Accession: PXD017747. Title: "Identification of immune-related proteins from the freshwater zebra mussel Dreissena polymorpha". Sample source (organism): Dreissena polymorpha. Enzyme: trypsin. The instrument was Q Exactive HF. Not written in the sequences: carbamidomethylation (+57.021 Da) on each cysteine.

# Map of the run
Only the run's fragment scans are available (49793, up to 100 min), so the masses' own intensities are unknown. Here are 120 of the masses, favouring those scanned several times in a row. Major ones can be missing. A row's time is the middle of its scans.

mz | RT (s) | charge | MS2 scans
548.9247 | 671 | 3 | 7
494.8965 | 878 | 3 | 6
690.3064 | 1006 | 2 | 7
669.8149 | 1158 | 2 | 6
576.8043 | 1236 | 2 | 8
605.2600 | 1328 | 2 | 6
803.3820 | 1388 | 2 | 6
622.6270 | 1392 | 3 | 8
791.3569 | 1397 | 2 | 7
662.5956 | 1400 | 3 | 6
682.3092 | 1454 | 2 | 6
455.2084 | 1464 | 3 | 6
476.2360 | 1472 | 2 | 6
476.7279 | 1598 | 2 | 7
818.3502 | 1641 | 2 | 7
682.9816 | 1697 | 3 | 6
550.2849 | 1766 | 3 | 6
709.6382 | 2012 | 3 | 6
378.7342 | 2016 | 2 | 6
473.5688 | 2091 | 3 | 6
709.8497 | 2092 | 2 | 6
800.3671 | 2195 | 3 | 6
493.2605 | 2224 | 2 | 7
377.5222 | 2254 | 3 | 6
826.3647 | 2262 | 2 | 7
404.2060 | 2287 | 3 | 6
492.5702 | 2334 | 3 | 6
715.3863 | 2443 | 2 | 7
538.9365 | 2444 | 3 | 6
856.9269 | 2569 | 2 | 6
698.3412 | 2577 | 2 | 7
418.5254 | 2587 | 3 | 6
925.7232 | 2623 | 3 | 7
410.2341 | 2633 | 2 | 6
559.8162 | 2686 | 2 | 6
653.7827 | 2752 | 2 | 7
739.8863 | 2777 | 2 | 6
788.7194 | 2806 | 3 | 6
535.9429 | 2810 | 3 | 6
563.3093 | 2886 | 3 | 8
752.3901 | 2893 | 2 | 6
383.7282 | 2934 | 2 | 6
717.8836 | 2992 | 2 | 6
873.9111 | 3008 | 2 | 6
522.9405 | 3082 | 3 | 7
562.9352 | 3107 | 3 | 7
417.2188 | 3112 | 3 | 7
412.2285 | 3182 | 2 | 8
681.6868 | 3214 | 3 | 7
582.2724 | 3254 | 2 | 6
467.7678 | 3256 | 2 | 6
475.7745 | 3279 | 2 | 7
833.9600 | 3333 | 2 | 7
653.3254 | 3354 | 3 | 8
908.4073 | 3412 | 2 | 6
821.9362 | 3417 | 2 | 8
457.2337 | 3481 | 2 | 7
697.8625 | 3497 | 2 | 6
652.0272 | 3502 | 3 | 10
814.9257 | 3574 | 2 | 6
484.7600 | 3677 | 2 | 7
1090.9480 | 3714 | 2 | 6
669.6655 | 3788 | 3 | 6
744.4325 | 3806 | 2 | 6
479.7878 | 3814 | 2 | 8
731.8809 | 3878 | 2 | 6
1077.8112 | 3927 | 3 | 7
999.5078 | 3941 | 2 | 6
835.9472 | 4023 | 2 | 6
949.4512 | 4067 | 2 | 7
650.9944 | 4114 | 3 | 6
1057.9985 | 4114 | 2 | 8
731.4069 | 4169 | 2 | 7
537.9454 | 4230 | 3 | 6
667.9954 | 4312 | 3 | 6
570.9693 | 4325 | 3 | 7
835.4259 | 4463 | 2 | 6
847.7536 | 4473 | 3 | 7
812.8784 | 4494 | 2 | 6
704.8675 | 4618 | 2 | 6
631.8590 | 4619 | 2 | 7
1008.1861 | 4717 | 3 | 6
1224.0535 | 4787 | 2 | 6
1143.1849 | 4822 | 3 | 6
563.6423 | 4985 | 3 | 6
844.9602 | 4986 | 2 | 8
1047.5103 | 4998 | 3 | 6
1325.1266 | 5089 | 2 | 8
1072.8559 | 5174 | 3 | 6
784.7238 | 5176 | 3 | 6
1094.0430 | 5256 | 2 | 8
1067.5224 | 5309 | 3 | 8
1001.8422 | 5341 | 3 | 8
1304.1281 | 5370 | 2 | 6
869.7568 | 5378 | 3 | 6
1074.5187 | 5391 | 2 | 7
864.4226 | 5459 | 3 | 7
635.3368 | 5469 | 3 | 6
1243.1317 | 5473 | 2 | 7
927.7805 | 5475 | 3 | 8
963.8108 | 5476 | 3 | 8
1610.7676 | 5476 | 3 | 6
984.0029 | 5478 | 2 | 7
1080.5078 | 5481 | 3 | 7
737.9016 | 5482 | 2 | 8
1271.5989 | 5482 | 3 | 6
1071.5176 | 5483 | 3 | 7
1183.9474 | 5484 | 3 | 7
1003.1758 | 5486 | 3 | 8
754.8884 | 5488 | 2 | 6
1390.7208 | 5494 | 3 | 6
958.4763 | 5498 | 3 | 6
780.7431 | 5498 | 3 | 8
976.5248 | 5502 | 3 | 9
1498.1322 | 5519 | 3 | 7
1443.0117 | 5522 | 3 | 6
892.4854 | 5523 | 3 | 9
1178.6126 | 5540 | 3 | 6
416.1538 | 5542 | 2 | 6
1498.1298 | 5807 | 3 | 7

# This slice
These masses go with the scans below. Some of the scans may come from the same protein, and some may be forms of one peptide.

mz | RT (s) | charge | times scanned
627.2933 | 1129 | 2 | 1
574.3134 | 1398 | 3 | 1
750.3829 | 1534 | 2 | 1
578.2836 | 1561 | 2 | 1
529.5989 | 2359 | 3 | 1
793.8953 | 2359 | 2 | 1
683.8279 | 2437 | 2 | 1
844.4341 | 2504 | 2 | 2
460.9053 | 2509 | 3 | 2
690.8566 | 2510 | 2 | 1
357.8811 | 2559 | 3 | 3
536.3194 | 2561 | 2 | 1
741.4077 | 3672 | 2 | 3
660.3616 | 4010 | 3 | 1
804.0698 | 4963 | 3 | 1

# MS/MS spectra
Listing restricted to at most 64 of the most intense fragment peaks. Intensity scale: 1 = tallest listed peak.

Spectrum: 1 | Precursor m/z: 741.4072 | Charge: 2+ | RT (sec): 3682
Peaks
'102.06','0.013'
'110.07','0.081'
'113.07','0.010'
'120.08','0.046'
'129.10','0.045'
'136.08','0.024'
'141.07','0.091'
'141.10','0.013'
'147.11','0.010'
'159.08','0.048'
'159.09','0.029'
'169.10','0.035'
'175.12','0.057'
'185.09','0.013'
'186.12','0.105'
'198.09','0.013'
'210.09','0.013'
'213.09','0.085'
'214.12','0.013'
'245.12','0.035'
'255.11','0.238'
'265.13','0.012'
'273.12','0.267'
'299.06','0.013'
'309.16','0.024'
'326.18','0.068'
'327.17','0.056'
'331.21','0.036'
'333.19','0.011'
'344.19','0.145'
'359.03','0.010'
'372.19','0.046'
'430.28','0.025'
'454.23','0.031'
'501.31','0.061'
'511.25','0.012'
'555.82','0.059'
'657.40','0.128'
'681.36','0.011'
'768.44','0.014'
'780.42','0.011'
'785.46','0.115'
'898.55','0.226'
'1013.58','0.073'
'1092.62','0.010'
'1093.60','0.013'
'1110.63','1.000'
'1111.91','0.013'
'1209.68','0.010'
Putative IDs:
  GTNVPDIQGVAVGVR, 99%
Protein: Sushi domain-containing protein (DPMN_100300, A0A9D4LH93)
Explained peaks: 141.07 is b(2)-H2O | 159.08 is b(2) | 175.12 is y(1) | 185.09 is internal PD-CO | 186.12 is internal NV-CO | 213.09 is internal PD | 214.12 is internal NV | 245.12 is a(3) | 255.11 is b(3)-H2O | 273.12 is b(3) | 331.21 is y(3) | 344.19 is a(4) | 372.19 is b(4) | 430.28 is y(4) | 454.23 is internal PDIQ | 501.31 is y(5) | 511.25 is internal PDIQG | 555.82 is y(11)^2 | 657.40 is y(7) | 768.44 is y(8)-NH3 | 785.46 is y(8) | 898.55 is y(9) | 1013.58 is y(10) | 1092.62 is y(11)-H2O | 1093.60 is y(11)-NH3 | 1110.63 is y(11)

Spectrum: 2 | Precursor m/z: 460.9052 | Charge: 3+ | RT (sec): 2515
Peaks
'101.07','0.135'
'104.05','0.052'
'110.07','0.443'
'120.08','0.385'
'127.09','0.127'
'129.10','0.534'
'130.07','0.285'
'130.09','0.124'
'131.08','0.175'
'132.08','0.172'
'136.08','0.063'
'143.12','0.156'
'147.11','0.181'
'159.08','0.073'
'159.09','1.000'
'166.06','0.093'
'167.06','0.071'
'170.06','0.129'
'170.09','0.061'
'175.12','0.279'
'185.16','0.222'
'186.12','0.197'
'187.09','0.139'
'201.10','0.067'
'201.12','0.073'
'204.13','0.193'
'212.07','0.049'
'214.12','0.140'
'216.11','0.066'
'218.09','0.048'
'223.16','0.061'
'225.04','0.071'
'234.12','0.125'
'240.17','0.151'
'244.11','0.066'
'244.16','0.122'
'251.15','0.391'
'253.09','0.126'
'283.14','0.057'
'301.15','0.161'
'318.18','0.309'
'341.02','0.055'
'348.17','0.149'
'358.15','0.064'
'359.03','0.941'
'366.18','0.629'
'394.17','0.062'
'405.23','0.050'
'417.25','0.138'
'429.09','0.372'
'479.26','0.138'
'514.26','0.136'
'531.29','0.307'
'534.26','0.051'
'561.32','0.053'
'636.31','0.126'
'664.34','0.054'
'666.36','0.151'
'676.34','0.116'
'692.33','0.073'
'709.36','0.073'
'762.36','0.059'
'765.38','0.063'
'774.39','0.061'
Putative IDs:
  LHDIQGWNVNGK, 99%
Protein: Sushi domain-containing protein (DPMN_100300, A0A9D4LH93)
Explained peaks: 101.07 is immonium Q | 110.07 is immonium H | 129.10 is y(1)-H2O | 130.09 is y(1)-NH3 | 147.11 is y(1) | 159.09 is immonium W | 186.12 is y(2)-H2O | 204.13 is y(2) | 223.16 is a(2) | 251.15 is b(2) | 301.15 is y(3)-NH3 | 318.18 is y(3) | 348.17 is b(3)-H2O | 366.18 is b(3) | 417.25 is y(4) | 479.26 is b(4) | 514.26 is y(5)-NH3 | 531.29 is y(5) | 664.34 is b(6) | 774.39 is y(7)

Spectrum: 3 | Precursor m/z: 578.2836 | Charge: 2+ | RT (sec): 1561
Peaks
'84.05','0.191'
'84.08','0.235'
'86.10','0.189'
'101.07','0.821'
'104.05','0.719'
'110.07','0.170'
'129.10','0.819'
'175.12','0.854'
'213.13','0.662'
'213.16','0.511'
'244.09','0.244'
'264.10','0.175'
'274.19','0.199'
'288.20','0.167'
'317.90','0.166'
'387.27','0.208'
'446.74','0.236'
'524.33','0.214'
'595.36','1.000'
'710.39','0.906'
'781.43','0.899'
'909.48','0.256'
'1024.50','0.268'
Putative IDs:
  MDQADAHIVR, 99%
Protein: Uncharacterized protein (DPMN_184286, A0A9D4DIW3)
Explained peaks: 84.05 is immonium Q-NH3 | 86.10 is immonium L/I | 101.07 is immonium Q | 104.05 is immonium M | 110.07 is immonium H | 175.12 is y(1) | 213.16 is internal IV | 244.09 is internal DQ | 274.19 is y(2) | 387.27 is y(3) | 446.74 is y(8)-NH3^2 | 524.33 is y(4) | 595.36 is y(5) | 710.39 is y(6) | 781.43 is y(7) | 909.48 is y(8)

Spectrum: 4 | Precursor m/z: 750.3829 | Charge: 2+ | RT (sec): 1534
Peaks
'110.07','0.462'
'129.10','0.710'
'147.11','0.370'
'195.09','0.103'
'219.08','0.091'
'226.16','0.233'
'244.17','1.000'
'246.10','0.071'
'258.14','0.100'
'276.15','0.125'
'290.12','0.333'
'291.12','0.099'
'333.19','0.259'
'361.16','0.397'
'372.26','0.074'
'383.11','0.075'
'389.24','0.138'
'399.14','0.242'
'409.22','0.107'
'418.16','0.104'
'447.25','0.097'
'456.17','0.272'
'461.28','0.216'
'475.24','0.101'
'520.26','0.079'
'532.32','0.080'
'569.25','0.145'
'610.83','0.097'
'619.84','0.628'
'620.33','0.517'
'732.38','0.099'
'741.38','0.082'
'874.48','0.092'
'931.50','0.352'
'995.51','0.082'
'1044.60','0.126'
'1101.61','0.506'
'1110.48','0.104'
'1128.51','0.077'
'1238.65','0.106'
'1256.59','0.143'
Putative IDs:
  TCHGLGGWTGTKPK, 90%
Protein: Sushi domain-containing protein (DPMN_100300, A0A9D4LH93)
Explained peaks: 110.07 is immonium H | 129.10 is y(1)-H2O | 147.11 is y(1) | 195.09 is internal HG | 226.16 is y(2)-H2O | 244.17 is y(2) | 372.26 is y(3) | 399.14 is b(3) | 456.17 is b(4) | 569.25 is b(5) | 610.83 is y(12)-H2O^2 | 619.84 is y(12)^2 | 741.38 is precursor-H2O^2 | 874.48 is y(8) | 931.50 is y(9) | 1044.60 is y(10) | 1101.61 is y(11) | 1110.48 is b(11)-H2O | 1128.51 is b(11) | 1238.65 is y(12) | 1256.59 is b(12)

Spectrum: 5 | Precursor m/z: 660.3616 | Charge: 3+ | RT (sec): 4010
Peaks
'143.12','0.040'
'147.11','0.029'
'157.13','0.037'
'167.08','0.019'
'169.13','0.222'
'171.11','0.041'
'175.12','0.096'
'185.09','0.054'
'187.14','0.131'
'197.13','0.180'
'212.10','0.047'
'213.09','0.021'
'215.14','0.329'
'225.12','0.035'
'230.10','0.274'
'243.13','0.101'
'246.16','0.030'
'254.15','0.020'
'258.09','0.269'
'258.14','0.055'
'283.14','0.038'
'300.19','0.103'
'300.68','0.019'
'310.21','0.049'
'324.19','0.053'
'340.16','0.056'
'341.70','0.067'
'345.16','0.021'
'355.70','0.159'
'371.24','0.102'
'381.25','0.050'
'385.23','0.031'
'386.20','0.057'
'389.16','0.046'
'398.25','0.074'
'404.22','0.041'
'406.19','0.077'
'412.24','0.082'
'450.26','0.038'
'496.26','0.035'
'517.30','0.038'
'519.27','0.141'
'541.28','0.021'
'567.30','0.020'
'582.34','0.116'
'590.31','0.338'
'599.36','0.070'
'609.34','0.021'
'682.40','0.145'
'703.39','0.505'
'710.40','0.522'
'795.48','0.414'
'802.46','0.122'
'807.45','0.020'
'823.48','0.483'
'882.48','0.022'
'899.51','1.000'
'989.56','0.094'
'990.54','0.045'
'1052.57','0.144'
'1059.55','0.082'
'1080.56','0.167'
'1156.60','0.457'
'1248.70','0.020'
Putative IDs:
  TIRPNQLPCPVLALCAR, 99%
Protein: Uncharacterized protein (DPMN_184286, A0A9D4DIW3)
Explained peaks: 175.12 is y(1) | 187.14 is a(2) | 197.13 is b(2)-H2O | 212.10 is internal PN | 215.14 is b(2) | 230.10 is internal PC-CO | 246.16 is y(2) | 258.09 is internal PC | 310.21 is internal PVL | 340.16 is internal PNQ | 345.16 is internal ALC | 355.70 is b(6)^2 | 371.24 is b(3) | 381.25 is internal PVLA | 389.16 is y(3)-NH3 | 406.19 is y(3) | 412.24 is b(7)^2 | 450.26 is y(8)^2 | 496.26 is internal RPNQ | 519.27 is y(4) | 567.30 is internal PCPVL | 582.34 is b(5) | 590.31 is y(5) | 682.40 is a(6) | 703.39 is y(6) | 710.40 is b(6) | 795.48 is a(7) | 802.46 is y(7) | 823.48 is b(7) | 882.48 is y(8)-NH3 | 899.51 is y(8) | 1052.57 is a(9) | 1059.55 is y(9) | 1080.56 is b(9) | 1156.60 is y(10)

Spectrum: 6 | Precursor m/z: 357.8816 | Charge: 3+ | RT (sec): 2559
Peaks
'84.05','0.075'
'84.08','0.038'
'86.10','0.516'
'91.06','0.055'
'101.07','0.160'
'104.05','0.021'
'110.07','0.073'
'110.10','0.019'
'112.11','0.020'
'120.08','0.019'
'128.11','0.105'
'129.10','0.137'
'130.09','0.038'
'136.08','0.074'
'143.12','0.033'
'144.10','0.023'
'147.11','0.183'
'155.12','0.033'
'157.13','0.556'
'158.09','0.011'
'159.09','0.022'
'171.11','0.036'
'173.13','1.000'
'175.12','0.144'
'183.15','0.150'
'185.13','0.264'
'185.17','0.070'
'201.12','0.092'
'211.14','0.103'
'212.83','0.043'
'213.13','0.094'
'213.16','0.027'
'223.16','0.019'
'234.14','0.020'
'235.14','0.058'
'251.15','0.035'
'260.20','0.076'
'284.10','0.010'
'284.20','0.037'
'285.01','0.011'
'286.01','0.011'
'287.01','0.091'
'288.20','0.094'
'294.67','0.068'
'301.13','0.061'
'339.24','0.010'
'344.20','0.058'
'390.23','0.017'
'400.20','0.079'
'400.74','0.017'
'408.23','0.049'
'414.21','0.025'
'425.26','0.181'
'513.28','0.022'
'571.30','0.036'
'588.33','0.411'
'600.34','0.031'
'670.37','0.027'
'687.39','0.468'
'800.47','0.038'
Putative IDs:
  TVAIVYHIR, 99%
Protein: Sushi domain-containing protein (DPMN_100300, A0A9D4LH93)
Explained peaks: 86.10 is immonium L/I | 110.07 is immonium H | 136.08 is immonium Y | 143.12 is internal VA-CO | 157.13 is internal AI-CO | 158.09 is y(1)-NH3 | 171.11 is internal VA | 173.13 is a(2) | 175.12 is y(1) | 185.13 is internal AI | 185.17 is internal IV-CO | 201.12 is b(2) | 213.13 is y(3)^2 | 213.16 is internal IV | 223.16 is internal HI-CO | 251.15 is internal HI | 284.20 is internal VAI | 288.20 is y(2) | 294.67 is y(4)^2 | 301.13 is internal YH | 344.20 is y(5)^2 | 400.20 is internal VYH | 400.74 is y(6)^2 | 408.23 is y(3)-NH3 | 414.21 is internal YHI | 425.26 is y(3) | 513.28 is internal IVYH | 571.30 is y(4)-NH3 | 588.33 is y(4) | 670.37 is y(5)-NH3 | 687.39 is y(5) | 800.47 is y(6)

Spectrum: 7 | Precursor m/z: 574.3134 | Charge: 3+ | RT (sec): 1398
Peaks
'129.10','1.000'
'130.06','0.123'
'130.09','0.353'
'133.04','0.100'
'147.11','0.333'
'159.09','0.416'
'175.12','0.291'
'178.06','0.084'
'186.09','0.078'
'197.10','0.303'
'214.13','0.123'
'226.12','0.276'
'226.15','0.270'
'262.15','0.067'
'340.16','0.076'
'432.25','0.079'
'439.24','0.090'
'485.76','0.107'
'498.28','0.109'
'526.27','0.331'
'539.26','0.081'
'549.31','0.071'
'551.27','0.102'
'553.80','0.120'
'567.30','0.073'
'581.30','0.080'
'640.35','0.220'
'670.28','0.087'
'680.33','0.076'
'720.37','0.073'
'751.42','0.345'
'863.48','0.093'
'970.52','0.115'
Putative IDs:
  GRPQSPKPQNAQWVK, 99%
Protein: Uncharacterized protein (DPMN_184286, A0A9D4DIW3)
Explained peaks: 129.10 is y(1)-H2O | 130.09 is y(1)-NH3 | 147.11 is y(1) | 159.09 is immonium W | 186.09 is internal NA | 197.10 is b(2)-NH3 | 214.13 is b(2) | 226.12 is internal PQ | 226.15 is internal PK | 340.16 is internal PQN | 432.25 is y(3) | 439.24 is b(4) | 485.76 is y(8)^2 | 498.28 is a(5) | 526.27 is b(5) | 539.26 is internal PQNAQ | 581.30 is b(11)^2 | 751.42 is b(7) | 970.52 is y(8)

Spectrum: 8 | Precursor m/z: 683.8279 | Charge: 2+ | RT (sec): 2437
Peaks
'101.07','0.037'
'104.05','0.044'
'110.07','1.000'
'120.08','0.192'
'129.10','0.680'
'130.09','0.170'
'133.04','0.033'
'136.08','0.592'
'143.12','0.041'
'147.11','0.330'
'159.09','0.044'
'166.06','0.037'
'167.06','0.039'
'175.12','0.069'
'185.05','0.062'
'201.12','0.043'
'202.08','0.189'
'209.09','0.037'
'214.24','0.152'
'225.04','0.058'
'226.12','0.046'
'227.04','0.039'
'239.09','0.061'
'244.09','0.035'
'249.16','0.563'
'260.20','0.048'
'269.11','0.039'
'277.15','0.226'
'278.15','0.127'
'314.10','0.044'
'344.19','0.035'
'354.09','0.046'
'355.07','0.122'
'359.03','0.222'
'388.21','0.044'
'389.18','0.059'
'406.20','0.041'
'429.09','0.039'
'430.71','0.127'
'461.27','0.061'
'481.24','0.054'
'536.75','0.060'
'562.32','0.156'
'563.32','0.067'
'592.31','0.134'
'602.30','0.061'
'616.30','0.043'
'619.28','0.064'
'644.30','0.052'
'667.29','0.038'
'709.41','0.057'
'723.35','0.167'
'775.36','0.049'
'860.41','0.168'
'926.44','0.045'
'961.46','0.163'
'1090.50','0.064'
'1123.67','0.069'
Putative IDs:
  YLETHMSVQMK, 99%
Protein: Uncharacterized protein (DPMN_184286, A0A9D4DIW3)
Explained peaks: 101.07 is immonium Q | 104.05 is immonium M | 110.07 is immonium H | 129.10 is y(1)-H2O | 130.09 is y(1)-NH3 | 136.08 is immonium Y | 147.11 is y(1) | 249.16 is a(2) | 269.11 is internal HM | 277.15 is b(2) | 278.15 is y(2) | 389.18 is y(3)-NH3 | 406.20 is b(3) | 430.71 is y(7)^2 | 481.24 is y(8)^2 | 536.75 is b(9)-NH3^2 | 592.31 is y(5) | 602.30 is y(10)^2 | 644.30 is b(5) | 723.35 is y(6) | 775.36 is b(6) | 860.41 is y(7) | 961.46 is b(8) | 1090.50 is y(9)

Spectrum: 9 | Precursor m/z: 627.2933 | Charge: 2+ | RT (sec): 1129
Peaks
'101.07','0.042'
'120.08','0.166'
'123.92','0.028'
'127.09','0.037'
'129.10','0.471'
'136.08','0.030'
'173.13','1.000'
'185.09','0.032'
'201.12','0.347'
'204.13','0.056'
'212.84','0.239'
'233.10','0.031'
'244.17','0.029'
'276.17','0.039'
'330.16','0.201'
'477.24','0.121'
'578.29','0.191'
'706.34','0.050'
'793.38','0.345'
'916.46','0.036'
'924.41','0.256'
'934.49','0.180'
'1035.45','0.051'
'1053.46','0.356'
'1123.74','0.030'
Putative IDs:
  LSEMEEEMKK, 55%
  none of these, 45%
Protein: cGMP-dependent protein kinase interacting domain-containing protein (DPMN_180838, A0A9D4DDA3), if the peptide is right
Explained peaks: 129.10 is y(1)-H2O | 173.13 is a(2) | 201.12 is b(2) | 330.16 is b(3) | 793.38 is y(6) | 924.41 is y(7) | 1035.45 is y(8)-H2O | 1053.46 is y(8)

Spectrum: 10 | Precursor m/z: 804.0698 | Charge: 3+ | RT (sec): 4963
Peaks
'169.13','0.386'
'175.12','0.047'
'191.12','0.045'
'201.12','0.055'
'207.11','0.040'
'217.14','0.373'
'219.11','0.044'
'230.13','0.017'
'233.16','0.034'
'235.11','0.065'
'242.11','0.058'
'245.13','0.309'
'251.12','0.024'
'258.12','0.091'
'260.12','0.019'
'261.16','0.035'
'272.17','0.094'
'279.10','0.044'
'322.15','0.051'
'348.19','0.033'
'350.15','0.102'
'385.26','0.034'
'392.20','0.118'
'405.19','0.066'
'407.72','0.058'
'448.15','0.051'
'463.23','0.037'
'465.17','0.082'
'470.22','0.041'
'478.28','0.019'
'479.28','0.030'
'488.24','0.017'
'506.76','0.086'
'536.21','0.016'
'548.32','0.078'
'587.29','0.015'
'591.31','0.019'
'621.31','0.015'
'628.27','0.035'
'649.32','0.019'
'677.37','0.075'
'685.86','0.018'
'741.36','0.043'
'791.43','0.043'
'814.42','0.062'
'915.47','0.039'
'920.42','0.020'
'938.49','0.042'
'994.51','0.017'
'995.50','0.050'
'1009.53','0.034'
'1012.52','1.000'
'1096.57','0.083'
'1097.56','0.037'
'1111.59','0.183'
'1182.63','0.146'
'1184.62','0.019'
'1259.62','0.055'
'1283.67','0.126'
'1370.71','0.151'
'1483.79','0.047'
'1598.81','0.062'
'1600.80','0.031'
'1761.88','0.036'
Putative IDs:
  LMFAWYDLSTAVPTHEYLPR, 99%
Protein: Sushi domain-containing protein (DPMN_100300, A0A9D4LH93)
Explained peaks: 175.12 is y(1) | 191.12 is internal FA-CO | 201.12 is internal LS | 217.14 is a(2) | 219.11 is internal FA | 230.13 is internal AW-CO | 242.11 is internal STA-H2O | 245.13 is b(2) | 258.12 is internal AW | 260.12 is internal STA | 272.17 is y(2) | 279.10 is internal YD | 350.15 is internal MFA | 385.26 is y(3) | 392.20 is b(3) | 405.19 is internal FAW | 407.72 is y(6)^2 | 463.23 is b(4) | 506.76 is y(8)^2 | 536.21 is internal AWYD | 548.32 is y(4) | 628.27 is internal PTHEY | 649.32 is b(5) | 677.37 is y(5) | 685.86 is y(12)^2 | 741.36 is internal PTHEYL | 814.42 is y(6) | 915.47 is y(7) | 994.51 is y(8)-H2O | 995.50 is y(8)-NH3 | 1012.52 is y(8) | 1111.59 is y(9) | 1182.63 is y(10) | 1283.67 is y(11) | 1370.71 is y(12) | 1483.79 is y(13) | 1598.81 is y(14) | 1761.88 is y(15)

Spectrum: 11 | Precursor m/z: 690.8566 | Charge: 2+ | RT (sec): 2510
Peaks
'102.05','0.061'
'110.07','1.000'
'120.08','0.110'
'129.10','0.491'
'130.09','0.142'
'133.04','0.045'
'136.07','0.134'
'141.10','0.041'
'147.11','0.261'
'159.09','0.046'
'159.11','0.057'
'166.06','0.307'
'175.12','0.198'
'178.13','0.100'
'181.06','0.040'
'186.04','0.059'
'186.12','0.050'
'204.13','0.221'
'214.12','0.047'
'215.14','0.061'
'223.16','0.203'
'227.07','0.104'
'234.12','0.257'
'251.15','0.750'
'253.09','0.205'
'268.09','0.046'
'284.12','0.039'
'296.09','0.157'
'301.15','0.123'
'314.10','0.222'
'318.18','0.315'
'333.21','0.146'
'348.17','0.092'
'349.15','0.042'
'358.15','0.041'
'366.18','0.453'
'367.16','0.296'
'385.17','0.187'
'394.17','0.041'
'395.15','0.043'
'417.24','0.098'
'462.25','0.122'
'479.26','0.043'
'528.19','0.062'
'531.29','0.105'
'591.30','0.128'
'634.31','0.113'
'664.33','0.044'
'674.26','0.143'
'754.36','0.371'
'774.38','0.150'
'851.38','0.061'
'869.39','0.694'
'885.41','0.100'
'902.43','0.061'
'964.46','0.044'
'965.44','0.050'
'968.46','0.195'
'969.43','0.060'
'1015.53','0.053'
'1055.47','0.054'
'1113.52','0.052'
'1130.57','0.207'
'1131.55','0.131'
The same neutral mass as scan 2, at another charge and at about the same time. Shared peaks include that scan's b(4), b(6), y(1), y(2), y(3), y(4), y(5) and y(7).
Putative IDs:
  LHDIQGWNVNGK, 99%
Protein: Sushi domain-containing protein (DPMN_100300, A0A9D4LH93)
Explained peaks: 110.07 is immonium H | 129.10 is y(1)-H2O | 130.09 is y(1)-NH3 | 147.11 is y(1) | 159.09 is immonium W | 186.12 is y(2)-H2O | 204.13 is y(2) | 214.12 is internal NV | 223.16 is a(2) | 251.15 is b(2) | 253.09 is internal HD | 301.15 is y(3)-NH3 | 318.18 is y(3) | 348.17 is b(3)-H2O | 358.15 is internal GWN | 366.18 is b(3) | 417.24 is y(4) | 479.26 is b(4) | 531.29 is y(5) | 634.31 is y(11)^2 | 664.33 is b(6) | 774.38 is y(7) | 885.41 is y(8)-NH3 | 902.43 is y(8) | 964.46 is b(8) | 1015.53 is y(9) | 1113.52 is y(10)-NH3 | 1130.57 is y(10)

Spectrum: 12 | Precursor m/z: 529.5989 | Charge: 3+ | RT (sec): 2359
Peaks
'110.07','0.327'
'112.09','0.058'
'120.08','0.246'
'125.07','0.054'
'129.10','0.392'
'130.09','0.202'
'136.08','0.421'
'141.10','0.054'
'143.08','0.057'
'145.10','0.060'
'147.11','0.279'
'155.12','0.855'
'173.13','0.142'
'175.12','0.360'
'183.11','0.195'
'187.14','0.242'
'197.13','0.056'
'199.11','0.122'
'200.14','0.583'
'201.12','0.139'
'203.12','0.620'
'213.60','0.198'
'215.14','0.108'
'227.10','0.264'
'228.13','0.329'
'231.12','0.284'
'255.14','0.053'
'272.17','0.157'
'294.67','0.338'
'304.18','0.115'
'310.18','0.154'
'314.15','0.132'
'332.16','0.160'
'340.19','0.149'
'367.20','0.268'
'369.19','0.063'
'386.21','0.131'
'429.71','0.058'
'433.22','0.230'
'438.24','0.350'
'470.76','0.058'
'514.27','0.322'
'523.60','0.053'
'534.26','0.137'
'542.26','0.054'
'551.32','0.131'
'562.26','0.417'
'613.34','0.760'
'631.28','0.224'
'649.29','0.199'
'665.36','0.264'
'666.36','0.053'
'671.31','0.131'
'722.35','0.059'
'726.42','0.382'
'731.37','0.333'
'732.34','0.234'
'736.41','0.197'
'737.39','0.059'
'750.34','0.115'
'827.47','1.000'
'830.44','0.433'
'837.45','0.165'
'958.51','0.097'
Putative IDs:
  RFEESTTANLAGYK, 99%
Protein: Uncharacterized protein (DPMN_184286, A0A9D4DIW3)
Explained peaks: 112.09 is immonium R-NH3 | 120.08 is immonium F | 129.10 is y(1)-H2O | 130.09 is y(1)-NH3 | 136.08 is immonium Y | 147.11 is y(1) | 304.18 is b(2) | 310.18 is y(2) | 367.20 is y(3) | 433.22 is b(3) | 438.24 is y(4) | 523.60 is precursor-H2O^3 | 551.32 is y(5) | 562.26 is b(4) | 631.28 is b(5)-H2O | 649.29 is b(5) | 665.36 is y(6) | 722.35 is a(6) | 732.34 is b(6)-H2O | 750.34 is b(6) | 837.45 is y(8)

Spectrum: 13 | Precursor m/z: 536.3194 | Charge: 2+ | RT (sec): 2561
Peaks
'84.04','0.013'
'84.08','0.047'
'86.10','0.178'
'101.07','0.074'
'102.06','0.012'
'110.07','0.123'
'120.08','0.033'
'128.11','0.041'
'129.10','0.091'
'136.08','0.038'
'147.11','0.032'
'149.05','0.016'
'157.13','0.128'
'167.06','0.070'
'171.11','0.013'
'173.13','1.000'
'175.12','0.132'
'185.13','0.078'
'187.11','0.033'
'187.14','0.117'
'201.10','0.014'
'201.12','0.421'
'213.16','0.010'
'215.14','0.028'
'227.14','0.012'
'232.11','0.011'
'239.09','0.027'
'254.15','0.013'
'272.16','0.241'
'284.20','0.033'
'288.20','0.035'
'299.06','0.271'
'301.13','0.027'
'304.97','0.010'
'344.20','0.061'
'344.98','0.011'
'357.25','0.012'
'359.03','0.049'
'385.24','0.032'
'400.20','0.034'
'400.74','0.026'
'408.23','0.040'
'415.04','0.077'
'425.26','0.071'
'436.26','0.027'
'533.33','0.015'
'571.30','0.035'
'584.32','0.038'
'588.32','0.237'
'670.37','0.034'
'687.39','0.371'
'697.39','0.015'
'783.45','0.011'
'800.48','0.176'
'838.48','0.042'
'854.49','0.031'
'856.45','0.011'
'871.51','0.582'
Same neutral mass as scan 6, in a different charge state and at about the same time. Recurring here: that scan's y(1), y(2), y(3), y(4), y(5), y(5)^2, y(6) and y(6)^2.
Putative IDs:
  TVAIVYHIR, 99%
Protein: Sushi domain-containing protein (DPMN_100300, A0A9D4LH93)
Explained peaks: 86.10 is immonium L/I | 110.07 is immonium H | 136.08 is immonium Y | 157.13 is internal AI-CO | 171.11 is internal VA | 173.13 is a(2) | 175.12 is y(1) | 185.13 is internal AI | 201.12 is b(2) | 213.16 is internal IV | 254.15 is b(3)-H2O | 272.16 is b(3) | 284.20 is internal VAI | 288.20 is y(2) | 301.13 is internal YH | 344.20 is y(5)^2 | 357.25 is a(4) | 385.24 is b(4) | 400.20 is internal VYH | 400.74 is y(6)^2 | 408.23 is y(3)-NH3 | 425.26 is y(3) | 436.26 is y(7)^2 | 571.30 is y(4)-NH3 | 588.32 is y(4) | 670.37 is y(5)-NH3 | 687.39 is y(5) | 783.45 is y(6)-NH3 | 800.48 is y(6) | 854.49 is y(7)-NH3 | 871.51 is y(7)

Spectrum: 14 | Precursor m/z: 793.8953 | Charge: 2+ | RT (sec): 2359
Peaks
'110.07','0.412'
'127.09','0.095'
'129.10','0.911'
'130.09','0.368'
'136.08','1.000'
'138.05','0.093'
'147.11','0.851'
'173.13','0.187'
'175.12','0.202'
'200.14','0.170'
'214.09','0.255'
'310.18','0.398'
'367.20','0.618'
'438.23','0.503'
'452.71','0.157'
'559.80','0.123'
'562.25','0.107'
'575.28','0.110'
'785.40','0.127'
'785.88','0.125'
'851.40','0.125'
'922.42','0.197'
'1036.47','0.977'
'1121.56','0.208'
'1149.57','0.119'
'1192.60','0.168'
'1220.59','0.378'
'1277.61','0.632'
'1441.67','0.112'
Same neutral mass as scan 12, in a different charge state and at about the same time. The peaks in common include that scan's b(4), y(1), y(2), y(3) and y(4).
Putative IDs:
  RFEESTTANLAGYK, 99%
Protein: Uncharacterized protein (DPMN_184286, A0A9D4DIW3)
Explained peaks: 129.10 is y(1)-H2O | 130.09 is y(1)-NH3 | 136.08 is immonium Y | 147.11 is y(1) | 310.18 is y(2) | 367.20 is y(3) | 438.23 is y(4) | 452.71 is b(8)-H2O^2 | 562.25 is b(4) | 575.28 is b(10)^2 | 785.40 is precursor-NH3^2 | 851.40 is b(7) | 922.42 is b(8) | 1036.47 is b(9) | 1121.56 is a(10) | 1149.57 is b(10) | 1192.60 is a(11) | 1220.59 is b(11) | 1277.61 is b(12)

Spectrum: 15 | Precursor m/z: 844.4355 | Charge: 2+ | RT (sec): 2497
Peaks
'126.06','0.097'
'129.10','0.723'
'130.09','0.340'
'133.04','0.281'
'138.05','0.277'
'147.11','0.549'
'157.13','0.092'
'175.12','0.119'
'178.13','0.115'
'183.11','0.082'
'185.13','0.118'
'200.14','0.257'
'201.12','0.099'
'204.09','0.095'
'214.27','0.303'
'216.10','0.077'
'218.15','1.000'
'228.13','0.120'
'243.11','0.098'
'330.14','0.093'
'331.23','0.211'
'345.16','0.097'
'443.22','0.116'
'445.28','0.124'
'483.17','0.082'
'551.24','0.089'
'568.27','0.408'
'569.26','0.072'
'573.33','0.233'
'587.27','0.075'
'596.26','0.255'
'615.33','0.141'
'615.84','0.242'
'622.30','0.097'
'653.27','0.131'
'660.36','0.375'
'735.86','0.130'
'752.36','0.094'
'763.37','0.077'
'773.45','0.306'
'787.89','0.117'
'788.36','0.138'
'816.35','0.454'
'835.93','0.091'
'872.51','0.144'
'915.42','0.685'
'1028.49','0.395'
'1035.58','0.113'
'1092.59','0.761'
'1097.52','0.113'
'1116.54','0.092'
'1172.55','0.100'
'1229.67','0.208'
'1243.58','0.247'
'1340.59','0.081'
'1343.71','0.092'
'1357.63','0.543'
Putative IDs:
  IACNHGYVLSGANIAK, 99%
Protein: Uncharacterized protein (DPMN_184286, A0A9D4DIW3)
Explained peaks: 129.10 is y(1)-H2O | 130.09 is y(1)-NH3 | 133.04 is immonium C(cam) | 147.11 is y(1) | 157.13 is a(2) | 185.13 is b(2) | 200.14 is y(2)-H2O | 201.12 is y(2)-NH3 | 216.10 is internal SGA | 218.15 is y(2) | 228.13 is internal NI | 243.11 is internal GAN | 330.14 is internal SGAN | 331.23 is y(3) | 345.16 is b(3) | 445.28 is y(4) | 568.27 is a(5) | 573.33 is y(6) | 596.26 is b(5) | 615.33 is y(12)^2 | 622.30 is b(12)^2 | 653.27 is b(6) | 660.36 is y(7) | 735.86 is b(14)^2 | 752.36 is y(14)^2 | 773.45 is y(8) | 787.89 is y(15)^2 | 816.35 is b(7) | 835.93 is precursor-NH3^2 | 872.51 is y(9) | 915.42 is b(8) | 1028.49 is b(9) | 1035.58 is y(10) | 1092.59 is y(11) | 1097.52 is b(10)-H2O | 1172.55 is b(11) | 1229.67 is y(12) | 1243.58 is b(12) | 1340.59 is b(13)-NH3 | 1343.71 is y(13) | 1357.63 is b(13)

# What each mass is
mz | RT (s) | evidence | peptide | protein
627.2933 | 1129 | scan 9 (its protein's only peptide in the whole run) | LSEMEEEMKK (uncertain) | cGMP-dependent protein kinase interacting domain-containing protein (A0A9D4DDA3), if the peptide is right (rests on one peptide)
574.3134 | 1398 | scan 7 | GRPQSPKPQNAQWVK | Uncharacterized protein (A0A9D4DIW3)
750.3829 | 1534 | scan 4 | TCHGLGGWTGTKPK | Sushi domain-containing protein (A0A9D4LH93)
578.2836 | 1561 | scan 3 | MDQADAHIVR | Uncharacterized protein (A0A9D4DIW3)
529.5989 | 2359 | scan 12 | RFEESTTANLAGYK | Uncharacterized protein (A0A9D4DIW3)
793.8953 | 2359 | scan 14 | RFEESTTANLAGYK | Uncharacterized protein (A0A9D4DIW3)
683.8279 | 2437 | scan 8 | YLETHMSVQMK | Uncharacterized protein (A0A9D4DIW3)
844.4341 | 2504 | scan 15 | IACNHGYVLSGANIAK | Uncharacterized protein (A0A9D4DIW3)
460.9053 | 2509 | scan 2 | LHDIQGWNVNGK | Sushi domain-containing protein (A0A9D4LH93)
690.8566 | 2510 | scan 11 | LHDIQGWNVNGK | Sushi domain-containing protein (A0A9D4LH93)
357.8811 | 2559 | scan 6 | TVAIVYHIR | Sushi domain-containing protein (A0A9D4LH93)
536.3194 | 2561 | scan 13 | TVAIVYHIR | Sushi domain-containing protein (A0A9D4LH93)
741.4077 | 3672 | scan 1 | GTNVPDIQGVAVGVR | Sushi domain-containing protein (A0A9D4LH93)
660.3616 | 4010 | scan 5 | TIRPNQLPCPVLALCAR | Uncharacterized protein (A0A9D4DIW3)
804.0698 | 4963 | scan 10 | LMFAWYDLSTAVPTHEYLPR | Sushi domain-containing protein (A0A9D4LH93)

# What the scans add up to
- Scans 1, 2, 4, 6, 10, 11 and 13: 5 peptides of Sushi domain-containing protein (DPMN_100300, A0A9D4LH93). These scans cover residues 83-91, 146-157, 193-212, 232-246 and 291-304 of its 611 residues.
- Scans 3, 5, 7, 8, 12, 14 and 15: 6 peptides of Uncharacterized protein (DPMN_184286, A0A9D4DIW3). These scans cover residues 256-280, 297-306, 341-356, 528-542 and 576-592 of its 615 residues.